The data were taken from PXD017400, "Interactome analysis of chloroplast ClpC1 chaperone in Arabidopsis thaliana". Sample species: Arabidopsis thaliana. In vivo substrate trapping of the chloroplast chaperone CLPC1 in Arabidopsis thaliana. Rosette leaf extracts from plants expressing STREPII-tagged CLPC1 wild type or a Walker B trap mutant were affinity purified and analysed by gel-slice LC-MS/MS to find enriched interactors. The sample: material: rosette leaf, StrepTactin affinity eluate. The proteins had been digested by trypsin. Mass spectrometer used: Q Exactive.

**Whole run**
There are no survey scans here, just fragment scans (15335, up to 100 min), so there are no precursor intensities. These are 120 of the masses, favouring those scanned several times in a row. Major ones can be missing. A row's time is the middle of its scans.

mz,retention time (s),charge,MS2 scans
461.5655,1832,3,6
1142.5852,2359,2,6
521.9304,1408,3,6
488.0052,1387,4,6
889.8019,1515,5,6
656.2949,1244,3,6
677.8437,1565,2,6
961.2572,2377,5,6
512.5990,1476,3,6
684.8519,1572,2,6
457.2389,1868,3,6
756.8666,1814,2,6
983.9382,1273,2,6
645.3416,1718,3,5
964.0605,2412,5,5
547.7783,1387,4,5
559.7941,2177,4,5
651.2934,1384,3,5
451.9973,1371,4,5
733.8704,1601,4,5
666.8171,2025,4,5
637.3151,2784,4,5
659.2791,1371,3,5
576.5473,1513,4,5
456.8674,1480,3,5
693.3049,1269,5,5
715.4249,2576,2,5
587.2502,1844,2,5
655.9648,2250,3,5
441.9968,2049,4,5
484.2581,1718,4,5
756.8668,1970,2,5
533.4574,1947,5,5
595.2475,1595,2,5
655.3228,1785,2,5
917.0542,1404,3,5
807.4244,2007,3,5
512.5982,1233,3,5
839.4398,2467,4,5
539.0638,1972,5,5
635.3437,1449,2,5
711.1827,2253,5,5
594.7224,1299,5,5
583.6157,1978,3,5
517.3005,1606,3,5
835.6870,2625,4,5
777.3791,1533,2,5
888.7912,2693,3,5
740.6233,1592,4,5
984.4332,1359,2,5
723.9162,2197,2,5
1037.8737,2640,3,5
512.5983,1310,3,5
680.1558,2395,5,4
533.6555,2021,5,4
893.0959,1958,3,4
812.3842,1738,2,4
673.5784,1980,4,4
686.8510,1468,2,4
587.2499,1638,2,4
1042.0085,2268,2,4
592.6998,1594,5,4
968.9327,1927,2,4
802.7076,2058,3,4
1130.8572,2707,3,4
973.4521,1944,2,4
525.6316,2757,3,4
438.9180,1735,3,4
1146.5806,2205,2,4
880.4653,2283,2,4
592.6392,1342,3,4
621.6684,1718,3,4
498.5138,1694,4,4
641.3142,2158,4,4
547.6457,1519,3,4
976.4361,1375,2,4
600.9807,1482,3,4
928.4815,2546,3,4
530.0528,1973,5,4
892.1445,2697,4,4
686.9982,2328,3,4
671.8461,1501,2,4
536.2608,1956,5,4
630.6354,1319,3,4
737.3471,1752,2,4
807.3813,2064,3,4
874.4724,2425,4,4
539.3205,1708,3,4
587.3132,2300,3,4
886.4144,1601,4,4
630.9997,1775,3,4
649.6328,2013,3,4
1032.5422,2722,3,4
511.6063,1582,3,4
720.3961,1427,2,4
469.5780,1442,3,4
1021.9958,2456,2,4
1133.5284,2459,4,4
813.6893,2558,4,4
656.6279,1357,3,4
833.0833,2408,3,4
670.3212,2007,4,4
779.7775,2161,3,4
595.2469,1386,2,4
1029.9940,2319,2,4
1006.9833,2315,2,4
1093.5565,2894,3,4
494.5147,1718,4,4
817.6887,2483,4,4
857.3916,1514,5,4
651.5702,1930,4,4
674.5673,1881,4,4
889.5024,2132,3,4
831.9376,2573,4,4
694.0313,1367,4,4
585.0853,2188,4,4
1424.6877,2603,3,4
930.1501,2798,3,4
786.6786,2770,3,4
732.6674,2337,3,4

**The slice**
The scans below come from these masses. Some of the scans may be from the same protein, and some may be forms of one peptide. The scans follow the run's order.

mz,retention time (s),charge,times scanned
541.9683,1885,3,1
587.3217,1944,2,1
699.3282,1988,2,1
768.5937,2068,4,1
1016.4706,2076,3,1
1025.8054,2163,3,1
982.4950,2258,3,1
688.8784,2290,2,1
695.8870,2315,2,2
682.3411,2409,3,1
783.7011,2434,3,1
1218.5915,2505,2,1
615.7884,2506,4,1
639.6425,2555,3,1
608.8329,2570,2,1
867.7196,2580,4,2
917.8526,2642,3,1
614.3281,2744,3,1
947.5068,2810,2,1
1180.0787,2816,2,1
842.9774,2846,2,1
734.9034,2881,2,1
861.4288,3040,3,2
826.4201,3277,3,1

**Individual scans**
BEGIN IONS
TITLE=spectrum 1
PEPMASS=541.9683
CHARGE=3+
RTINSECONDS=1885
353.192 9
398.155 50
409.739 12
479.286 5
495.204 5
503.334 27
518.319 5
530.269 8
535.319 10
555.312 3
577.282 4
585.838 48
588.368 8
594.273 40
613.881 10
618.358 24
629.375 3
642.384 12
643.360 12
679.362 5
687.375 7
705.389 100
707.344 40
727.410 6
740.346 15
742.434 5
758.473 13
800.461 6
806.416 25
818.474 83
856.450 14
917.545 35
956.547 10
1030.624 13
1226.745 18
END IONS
Match: (ac)-M(ox)HAPVLVLSDSLKR (0.99)
Peak assignments:
503.334: y4
618.358: y5
705.389: y6
353.192: y6²⁺
818.474: y7
409.739: y7²⁺
917.545: y8
1030.624: y9
1226.745: y11
613.881: y11²⁺
398.155: b3
495.204: b4
594.273: b5
707.344: b6
806.416: b7
687.375: y6-H2O
800.461: y7-H2O
530.269: b5-CH4SO
643.360: b6-CH4SO
679.362: a6

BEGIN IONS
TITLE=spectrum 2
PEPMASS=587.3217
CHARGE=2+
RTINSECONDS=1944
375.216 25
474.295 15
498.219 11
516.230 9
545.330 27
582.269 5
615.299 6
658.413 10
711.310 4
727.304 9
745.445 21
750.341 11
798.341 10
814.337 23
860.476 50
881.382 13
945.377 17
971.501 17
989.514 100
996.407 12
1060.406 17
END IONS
Match: ALEDSIAVLDK (0.99)
Peak assignments:
474.295: y4
545.330: y5
658.413: y6
745.445: y7
860.476: y8
989.514: y9
516.230: b5
971.501: y9-H2O
498.219: b5-H2O

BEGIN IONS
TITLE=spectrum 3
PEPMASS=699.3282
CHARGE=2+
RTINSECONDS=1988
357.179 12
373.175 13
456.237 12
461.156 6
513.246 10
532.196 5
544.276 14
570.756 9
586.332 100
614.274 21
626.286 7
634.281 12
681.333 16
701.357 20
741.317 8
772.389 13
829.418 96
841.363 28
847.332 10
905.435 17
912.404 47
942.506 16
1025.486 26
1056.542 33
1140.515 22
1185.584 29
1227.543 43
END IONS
Match: GLSDLAC(cam)HYFSK (0.99)
Peak assignments:
544.276: y4
681.333: y5
841.363: y6
912.404: y7
1025.486: y8
513.246: y8²⁺
1140.515: y9
570.756: y9²⁺
1227.543: y10
614.274: y10²⁺
373.175: b4
461.156: internal C(cam)HY
532.196: internal AC(cam)HY
Likely also present: VLENLGADPSNIR, charge 2, m/z 699.37; its peaks: y5 586.332, y6 701.357, y7 772.389, y8 829.418, y10 1056.542, y11 1185.584

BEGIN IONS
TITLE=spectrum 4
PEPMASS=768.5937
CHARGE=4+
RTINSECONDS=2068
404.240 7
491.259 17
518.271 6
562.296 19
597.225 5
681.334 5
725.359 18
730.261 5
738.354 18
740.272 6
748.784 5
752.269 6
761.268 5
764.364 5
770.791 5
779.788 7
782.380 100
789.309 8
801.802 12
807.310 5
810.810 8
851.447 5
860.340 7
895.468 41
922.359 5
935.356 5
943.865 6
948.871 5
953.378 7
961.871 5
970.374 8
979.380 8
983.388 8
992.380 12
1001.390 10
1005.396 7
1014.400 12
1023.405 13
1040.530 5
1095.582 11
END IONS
Match: no reliable match

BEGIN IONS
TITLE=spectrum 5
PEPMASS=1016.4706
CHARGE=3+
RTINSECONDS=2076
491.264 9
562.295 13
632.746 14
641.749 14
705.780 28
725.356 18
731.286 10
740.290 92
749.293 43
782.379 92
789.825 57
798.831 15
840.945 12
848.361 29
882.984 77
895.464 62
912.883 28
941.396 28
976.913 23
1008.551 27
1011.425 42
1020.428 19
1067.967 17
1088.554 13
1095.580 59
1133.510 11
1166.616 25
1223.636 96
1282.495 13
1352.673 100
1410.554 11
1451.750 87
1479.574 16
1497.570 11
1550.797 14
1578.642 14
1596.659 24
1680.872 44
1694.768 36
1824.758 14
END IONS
Match: DDDGHGTHTSSTAAGSVVEGASLLGYASGTAR (0.90)
Peak assignments:
491.264: y5
562.295: y6
725.356: y7
782.379: y8
895.464: y9
1008.551: y10
1095.580: y11
1166.616: y12
1223.636: y13
1352.673: y14
1451.750: y15
1550.797: y16
1282.495: b13
641.749: b13²⁺
1410.554: b15
705.780: b15²⁺
1497.570: b16
749.293: b16²⁺
1596.659: b17
798.831: b17²⁺
848.361: b18²⁺
1824.758: b19
912.883: b19²⁺
941.396: b20²⁺
976.913: b21²⁺
1020.428: b22²⁺
1133.510: b24²⁺
632.746: b13-H2O²⁺
1479.574: b16-H2O
740.290: b16-H2O²⁺
1578.642: b17-H2O
789.825: b17-H2O²⁺
1011.425: b22-H2O²⁺
1067.967: b23-H2O²⁺

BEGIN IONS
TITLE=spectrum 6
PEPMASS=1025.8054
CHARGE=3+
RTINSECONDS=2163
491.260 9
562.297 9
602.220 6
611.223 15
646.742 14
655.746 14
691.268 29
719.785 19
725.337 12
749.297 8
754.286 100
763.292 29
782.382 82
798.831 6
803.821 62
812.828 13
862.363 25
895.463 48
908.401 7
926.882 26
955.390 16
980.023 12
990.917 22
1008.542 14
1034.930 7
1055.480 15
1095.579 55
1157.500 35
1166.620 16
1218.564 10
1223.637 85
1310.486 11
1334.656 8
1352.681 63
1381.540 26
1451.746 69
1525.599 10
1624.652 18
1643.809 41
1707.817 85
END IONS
Match: unidentified

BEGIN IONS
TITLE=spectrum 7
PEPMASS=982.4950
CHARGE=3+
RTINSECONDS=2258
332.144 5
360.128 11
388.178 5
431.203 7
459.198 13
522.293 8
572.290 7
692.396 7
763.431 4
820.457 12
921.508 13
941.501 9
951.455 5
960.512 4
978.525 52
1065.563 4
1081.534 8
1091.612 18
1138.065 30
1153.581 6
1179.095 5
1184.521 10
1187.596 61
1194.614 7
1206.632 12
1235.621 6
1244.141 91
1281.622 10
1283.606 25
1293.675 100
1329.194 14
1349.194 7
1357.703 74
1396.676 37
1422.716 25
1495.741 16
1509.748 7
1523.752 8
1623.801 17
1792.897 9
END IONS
Match: AC(cam)GAVIVNRPDELQESDIGTGAGLFEVK (0.99)
Peak assignments:
522.293: y4
692.396: y6
763.431: y7
820.457: y8
921.508: y9
978.525: y10
1091.612: y11
1206.632: y12
1293.675: y13
1422.716: y14
1792.897: y17
1138.065: y21²⁺
1187.596: y22²⁺
1244.141: y23²⁺
1329.194: y25²⁺
1357.703: y26²⁺
360.128: b4
459.198: b5
572.290: b6
941.501: b9
1153.581: b11
1523.752: b14
960.512: y10-H2O
1179.095: y22-NH3²⁺
1235.621: y23-NH3²⁺
1349.194: y26-NH3²⁺

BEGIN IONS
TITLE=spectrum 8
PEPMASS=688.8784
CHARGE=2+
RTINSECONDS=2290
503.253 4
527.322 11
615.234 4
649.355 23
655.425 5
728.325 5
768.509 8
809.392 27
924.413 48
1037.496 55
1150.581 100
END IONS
Match: IILLDC(cam)PLEYK (0.99)
Peak assignments:
649.355: y5
809.392: y6
924.413: y7
1037.496: y8
1150.581: y9
503.253: internal PLEY

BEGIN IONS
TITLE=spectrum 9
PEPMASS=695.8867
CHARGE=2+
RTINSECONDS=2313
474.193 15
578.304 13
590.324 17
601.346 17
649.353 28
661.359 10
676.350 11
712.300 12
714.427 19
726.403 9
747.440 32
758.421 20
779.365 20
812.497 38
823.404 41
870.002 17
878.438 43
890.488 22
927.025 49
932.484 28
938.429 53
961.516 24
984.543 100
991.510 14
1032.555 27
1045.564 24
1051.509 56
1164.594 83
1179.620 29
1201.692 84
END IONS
Against scan 8, this peptide measures about 14.02 Da heavier. Recurring here: scan 8's y5. Shifted by that mass: scan 8's y6 to 823.404, y7 to 938.429, y8 to 1051.509, y9 to 1164.594.
Match: IILLDC(pam)PLEYK (0.90)
Peak assignments:
649.353: y5
823.404: y6
938.429: y7
1051.509: y8
1164.594: y9

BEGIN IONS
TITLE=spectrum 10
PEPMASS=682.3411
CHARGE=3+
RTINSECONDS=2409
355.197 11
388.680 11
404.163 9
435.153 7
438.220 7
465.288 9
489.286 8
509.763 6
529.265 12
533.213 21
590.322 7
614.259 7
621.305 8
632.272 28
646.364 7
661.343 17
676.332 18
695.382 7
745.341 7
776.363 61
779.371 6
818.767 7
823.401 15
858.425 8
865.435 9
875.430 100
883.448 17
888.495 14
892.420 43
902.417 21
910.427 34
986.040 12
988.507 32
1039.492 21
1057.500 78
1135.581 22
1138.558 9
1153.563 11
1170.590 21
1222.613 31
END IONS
Match: KIGDDFFSFIVDC(cam)KEPK (0.99)
Peak assignments:
661.343: y5
776.363: y6
388.680: y6²⁺
875.430: y7
438.220: y7²⁺
988.507: y8
1135.581: y9
1222.613: y10
902.417: y15²⁺
529.265: b5
676.332: b6
823.401: b7
910.427: b8
1057.500: b9
1170.590: b10
355.197: y3-H2O
892.420: b8-H2O
1039.492: b9-H2O
1153.563: b10-NH3
404.163: internal DC(cam)K
435.153: internal GDDF

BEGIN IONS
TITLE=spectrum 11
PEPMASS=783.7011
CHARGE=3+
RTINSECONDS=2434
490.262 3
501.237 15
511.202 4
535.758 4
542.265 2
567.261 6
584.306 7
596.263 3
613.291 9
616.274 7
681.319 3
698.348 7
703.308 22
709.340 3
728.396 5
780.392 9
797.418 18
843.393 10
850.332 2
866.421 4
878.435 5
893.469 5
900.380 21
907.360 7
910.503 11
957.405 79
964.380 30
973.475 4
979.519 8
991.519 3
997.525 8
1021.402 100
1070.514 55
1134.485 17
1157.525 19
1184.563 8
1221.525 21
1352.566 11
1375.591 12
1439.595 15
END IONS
Match: AIADNVNVLSMSLGGGM(ox)SDYYR (0.99)
Peak assignments:
501.237: y3
616.274: y4
703.308: y5
850.332: y6
907.360: y7
964.380: y8
1021.402: y9
511.202: y9²⁺
1134.485: y10
1221.525: y11
1352.566: y12
1439.595: y13
584.306: b6
698.348: b7
797.418: b8
910.503: b9
997.525: b10
900.380: y8-CH4SO
957.405: y9-CH4SO
1157.525: y11-CH4SO
1375.591: y13-CH4SO
681.319: b7-NH3
780.392: b8-NH3
893.469: b9-NH3
979.519: b10-H2O

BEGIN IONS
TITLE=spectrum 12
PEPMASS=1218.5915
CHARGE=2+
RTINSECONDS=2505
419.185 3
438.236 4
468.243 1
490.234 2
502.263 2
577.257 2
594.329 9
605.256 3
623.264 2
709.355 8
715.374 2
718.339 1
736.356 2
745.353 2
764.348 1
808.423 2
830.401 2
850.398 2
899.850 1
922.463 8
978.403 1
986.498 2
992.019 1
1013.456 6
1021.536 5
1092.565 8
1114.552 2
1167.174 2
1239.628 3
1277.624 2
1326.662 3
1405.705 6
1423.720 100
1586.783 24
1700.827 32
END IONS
Match: SYSVADLNYPSFAVNVDGVGAYK (0.99)
Peak assignments:
438.236: y4
594.329: y6
709.355: y7
808.423: y8
922.463: y9
1021.536: y10
1092.565: y11
1239.628: y12
1326.662: y13
1423.720: y14
1586.783: y15
1700.827: y16
623.264: b6
736.356: b7
850.398: b8
1013.456: b9
1405.705: y14-H2O
419.185: b4-H2O
490.234: b5-H2O
605.256: b6-H2O
718.339: b7-H2O
502.263: internal PSFAV

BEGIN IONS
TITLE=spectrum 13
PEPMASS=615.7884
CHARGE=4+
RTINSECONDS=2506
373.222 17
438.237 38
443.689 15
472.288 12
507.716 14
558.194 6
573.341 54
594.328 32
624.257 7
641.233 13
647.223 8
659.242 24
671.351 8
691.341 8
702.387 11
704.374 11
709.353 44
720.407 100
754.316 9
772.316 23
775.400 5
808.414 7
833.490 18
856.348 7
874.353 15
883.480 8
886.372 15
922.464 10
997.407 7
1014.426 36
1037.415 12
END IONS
Match: SYSVADLNYPSFAVNVDGVGAYK with an aluminium ion in place of three protons (+23.958 Da) (unlocalised) (0.40)
Peak assignments:
438.237: y4
594.328: y6
709.353: y7
808.414: y8
922.464: y9
647.223: b6
874.353: b8
1037.415: b9
691.341: y7-H2O
856.348: b8-H2O

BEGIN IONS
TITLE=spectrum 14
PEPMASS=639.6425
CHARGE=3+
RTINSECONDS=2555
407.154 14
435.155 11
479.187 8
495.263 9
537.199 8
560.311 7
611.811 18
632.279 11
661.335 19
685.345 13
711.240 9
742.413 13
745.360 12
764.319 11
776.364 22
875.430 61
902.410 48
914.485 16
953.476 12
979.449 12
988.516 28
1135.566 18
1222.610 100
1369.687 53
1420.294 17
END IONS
Relative to scan 10, this peptide measures about 128.10 Da lighter. Shared peaks include scan 10's y5, y6, y7, y8, y9, y10 and y15²⁺.
Match: IGDDFFSFIVDC(cam)KEPK (0.99)
Peak assignments:
661.335: y5
776.364: y6
875.430: y7
988.516: y8
1135.566: y9
1222.610: y10
611.811: y10²⁺
1369.687: y11
685.345: y11²⁺
902.410: y15²⁺
764.319: b7-H2O
495.263: internal FSFI

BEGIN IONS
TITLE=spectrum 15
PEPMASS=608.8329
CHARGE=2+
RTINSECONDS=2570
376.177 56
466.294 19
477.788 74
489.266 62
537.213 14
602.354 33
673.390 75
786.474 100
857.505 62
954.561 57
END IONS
Match: DFPALAILGN(deam)GK (0.95)
Peak assignments:
376.177: y4
489.266: y5
602.354: y6
673.390: y7
786.474: y8
857.505: y9
954.561: y10
477.788: y10²⁺

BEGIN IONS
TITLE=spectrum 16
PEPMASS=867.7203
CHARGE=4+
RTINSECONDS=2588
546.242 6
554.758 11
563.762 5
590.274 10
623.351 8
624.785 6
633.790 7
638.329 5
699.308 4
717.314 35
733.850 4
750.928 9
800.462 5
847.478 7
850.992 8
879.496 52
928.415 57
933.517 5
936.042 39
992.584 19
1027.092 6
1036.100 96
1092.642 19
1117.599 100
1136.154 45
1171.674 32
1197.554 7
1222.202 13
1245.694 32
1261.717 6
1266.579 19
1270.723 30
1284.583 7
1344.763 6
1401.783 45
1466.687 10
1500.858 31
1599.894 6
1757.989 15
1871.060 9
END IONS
Match: HYVTTDPNPTASISILGTVVGVKPSPVVAAFSSR (0.99)
Peak assignments:
638.329: y6
933.517: y9
1117.599: y11
1245.694: y12
623.351: y12²⁺
1344.763: y13
1401.783: y14
1500.858: y15
750.928: y15²⁺
800.462: y16²⁺
850.992: y17²⁺
1757.989: y18
879.496: y18²⁺
1871.060: y19
936.042: y19²⁺
992.584: y20²⁺
1036.100: y21²⁺
1092.642: y22²⁺
1136.154: y23²⁺
1171.674: y24²⁺
1222.202: y25²⁺
1270.723: y26²⁺
847.478: y26³⁺
717.314: b6
928.415: b8
563.762: b10²⁺
1197.554: b11
1284.583: b12
1027.092: y21-H2O²⁺
1261.717: y26-H2O²⁺
699.308: b6-H2O
554.758: b10-H2O²⁺
590.274: b11-H2O²⁺
1266.579: b12-H2O
633.790: b12-H2O²⁺
1466.687: b14-H2O
733.850: b14-H2O²⁺

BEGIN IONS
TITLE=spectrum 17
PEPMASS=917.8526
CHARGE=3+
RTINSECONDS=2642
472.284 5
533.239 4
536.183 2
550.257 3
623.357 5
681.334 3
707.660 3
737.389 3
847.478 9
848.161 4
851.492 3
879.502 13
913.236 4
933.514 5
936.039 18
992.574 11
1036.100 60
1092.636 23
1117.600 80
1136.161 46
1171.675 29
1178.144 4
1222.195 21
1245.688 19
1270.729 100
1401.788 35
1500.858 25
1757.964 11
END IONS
Relative to scan 16, this peptide measures about 716.32 Da lighter. Shared peaks include scan 16's y19²⁺, y20²⁺, y21²⁺, y22²⁺, y23²⁺, y24²⁺, y25²⁺ and y26²⁺.
Match: PNPTASISILGTVVGVKPSPVVAAFSSR (0.99)
Peak assignments:
737.389: y7
933.514: y9
1117.600: y11
1245.688: y12
623.357: y12²⁺
1401.788: y14
1500.858: y15
1757.964: y18
879.502: y18²⁺
936.039: y19²⁺
992.574: y20²⁺
1036.100: y21²⁺
1092.636: y22²⁺
1136.161: y23²⁺
1171.675: y24²⁺
1222.195: y25²⁺
1270.729: y26²⁺
550.257: b6-H2O

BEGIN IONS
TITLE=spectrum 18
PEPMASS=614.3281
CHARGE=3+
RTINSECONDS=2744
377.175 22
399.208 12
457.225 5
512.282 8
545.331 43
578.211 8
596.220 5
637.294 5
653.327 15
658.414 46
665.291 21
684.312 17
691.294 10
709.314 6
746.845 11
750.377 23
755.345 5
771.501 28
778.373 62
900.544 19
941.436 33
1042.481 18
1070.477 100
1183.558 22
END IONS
Match: SEREYLYEILGEVIK (0.90)
Peak assignments:
545.331: y5
658.414: y6
771.501: y7
900.544: y8
665.291: b5
778.373: b6
941.436: b7
1070.477: b8
1183.558: b9
637.294: a5
750.377: a6
1042.481: a8

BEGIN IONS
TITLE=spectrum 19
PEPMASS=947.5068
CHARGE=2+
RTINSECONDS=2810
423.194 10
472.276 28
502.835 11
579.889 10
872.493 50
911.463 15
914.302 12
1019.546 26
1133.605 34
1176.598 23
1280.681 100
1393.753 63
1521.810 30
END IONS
Match: TSALQLFNFPEAISISR (0.90)
Peak assignments:
872.493: y8
1019.546: y9
1133.605: y10
1280.681: y11
1393.753: y12
1521.810: y13

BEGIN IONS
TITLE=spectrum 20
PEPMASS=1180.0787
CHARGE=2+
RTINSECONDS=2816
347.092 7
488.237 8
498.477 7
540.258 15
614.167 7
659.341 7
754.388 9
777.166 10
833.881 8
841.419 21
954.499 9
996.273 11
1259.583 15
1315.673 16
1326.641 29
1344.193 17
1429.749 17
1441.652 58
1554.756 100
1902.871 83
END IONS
Match: LTELGYQLDDEQLSTIFW(diox)R (0.40)
Peak assignments:
540.258: y3
754.388: y5
841.419: y6
954.499: y7
1326.641: y10
1441.652: y11
1554.756: y12
1902.871: y15
659.341: b6-H2O
1259.583: b11-H2O

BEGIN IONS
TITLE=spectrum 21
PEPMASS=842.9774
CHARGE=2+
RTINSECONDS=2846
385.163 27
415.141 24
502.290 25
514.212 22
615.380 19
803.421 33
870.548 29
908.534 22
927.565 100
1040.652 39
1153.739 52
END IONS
Match: ESESVLLGAAILGAVAGK (0.90)
Peak assignments:
502.290: y6
615.380: y7
870.548: y10
927.565: y11
1040.652: y12
1153.739: y13
415.141: b4-H2O
514.212: b5-H2O

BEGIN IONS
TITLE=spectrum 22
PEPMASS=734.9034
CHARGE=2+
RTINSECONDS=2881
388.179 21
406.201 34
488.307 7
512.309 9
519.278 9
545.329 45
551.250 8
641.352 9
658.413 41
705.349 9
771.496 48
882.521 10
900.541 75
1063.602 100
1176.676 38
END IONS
Against scan 18, the neutral mass is about 372.17 Da lighter. The peaks in common include that scan's y5, y6, y7 and y8. Moved by the same mass: that scan's b6 to 406.201 (b3 here).
Match: EYLYEILGEVIK (0.99)
Peak assignments:
488.307: y4
545.329: y5
658.413: y6
771.496: y7
900.541: y8
1063.602: y9
1176.676: y10
406.201: b3
882.521: y8-H2O
551.250: b4-H2O
519.278: internal LYEI

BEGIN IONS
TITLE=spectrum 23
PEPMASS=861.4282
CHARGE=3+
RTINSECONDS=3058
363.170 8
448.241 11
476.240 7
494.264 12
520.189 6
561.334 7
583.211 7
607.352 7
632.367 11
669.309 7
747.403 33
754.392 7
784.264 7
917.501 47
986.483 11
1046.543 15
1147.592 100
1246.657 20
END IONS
Match: EPATLLEYSM(ox)NAVTEGIDAIATTR (0.90)
Peak assignments:
561.334: y5
632.367: y6
747.403: y7
917.501: y9
1046.543: y10
1147.592: y11
1246.657: y12
754.392: b7
494.264: b5-H2O
986.483: b9-H2O

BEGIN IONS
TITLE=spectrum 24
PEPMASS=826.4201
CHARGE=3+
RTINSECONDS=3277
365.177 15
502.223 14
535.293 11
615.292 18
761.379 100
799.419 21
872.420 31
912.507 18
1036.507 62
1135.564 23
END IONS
Match: VTDADIIALVSDEVFQPEAVW(diox)K (0.25); else VTDADLIALVSDEVFQPEAVW(diox)K (0.10)
Peak assignments for the leading candidate:
365.177: y2
535.293: y4
761.379: y6
1036.507: y8
1135.564: y9
502.223: b5
615.292: b6
799.419: b8
912.507: b9
872.420: y7-NH3

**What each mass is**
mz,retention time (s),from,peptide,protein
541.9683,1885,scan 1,(ac)-M(ox)HAPVLVLSDSLKR,CCT3
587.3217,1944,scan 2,ALEDSIAVLDK,CCT3
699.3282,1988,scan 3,GLSDLAC(cam)HYFSK,CCT3
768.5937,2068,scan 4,not assigned,-
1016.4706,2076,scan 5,DDDGHGTHTSSTAAGSVVEGASLLGYASGTAR,SBT1.7
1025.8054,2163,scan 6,not assigned,-
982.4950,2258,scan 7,AC(cam)GAVIVNRPDELQESDIGTGAGLFEVK,CCT3
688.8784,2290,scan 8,IILLDC(cam)PLEYK,CCT3
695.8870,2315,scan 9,IILLDC(pam)PLEYK,CCT3
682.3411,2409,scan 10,KIGDDFFSFIVDC(cam)KEPK,CCT3
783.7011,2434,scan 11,AIADNVNVLSMSLGGGM(ox)SDYYR,SBT1.7
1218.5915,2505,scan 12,SYSVADLNYPSFAVNVDGVGAYK,SBT1.7
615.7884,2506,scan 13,SYSVADLNYPSFAVNVDGVGAYK + an aluminium ion in place of three protons (+23.958 Da) (site open) (only a guess),"SBT1.7, if the peptide is right"
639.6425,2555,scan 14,IGDDFFSFIVDC(cam)KEPK,CCT3
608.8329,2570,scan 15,DFPALAILGN(deam)GK,SBT1.7
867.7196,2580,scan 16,HYVTTDPNPTASISILGTVVGVKPSPVVAAFSSR,SBT1.7
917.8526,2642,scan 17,PNPTASISILGTVVGVKPSPVVAAFSSR,SBT1.7
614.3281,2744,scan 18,SEREYLYEILGEVIK,IPMS1 (or a close relative)
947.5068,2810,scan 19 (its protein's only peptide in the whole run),TSALQLFNFPEAISISR,Exocyst subunit Exo70 family protein (A0A7G2E4G3) (rests on one peptide)
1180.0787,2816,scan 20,LTELGYQLDDEQLSTIFW(diox)R (only a guess),"IPMS1, if the peptide is right"
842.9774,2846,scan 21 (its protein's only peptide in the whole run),ESESVLLGAAILGAVAGK,FGGY carbohydrate kinase domain-containing protein (A0A5S9XZF4) (rests on one peptide)
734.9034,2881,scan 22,EYLYEILGEVIK,IPMS1 (or a close relative)
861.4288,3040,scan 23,EPATLLEYSM(ox)NAVTEGIDAIATTR,IPMS1 (or a close relative)
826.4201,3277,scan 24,VTDADIIALVSDEVFQPEAVW(diox)K (only a guess),"IPMS1 (or a close relative), if the peptide is right"

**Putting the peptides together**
- Scans 1, 2, 3, 7, 8, 9, 10 and 14: 7 peptides of T-complex protein 1 subunit gamma (CCT3, Q84WV1). These scans cover residues 1-14, 127-137, 238-248, 295-306 and 326-370 of its 555 residues.
- Scans 5, 11, 12, 15, 16 and 17: 6 peptides of Subtilisin-like protease SBT1.7 (SBT1.7, O65351). These scans cover residues 208-239, 270-291, 340-351, 459-492 and 652-674 of its 757 residues. Scan 13 may belong here too.
- Scans 18, 22 and 23: 3 peptides of 2-isopropylmalate synthase 1, chloroplastic (IPMS1, Q9LPR4). These scans cover residues 239-253 and 540-563 of its 631 residues. Each could also come from a close relative. Scans 20 and 24 may belong here too.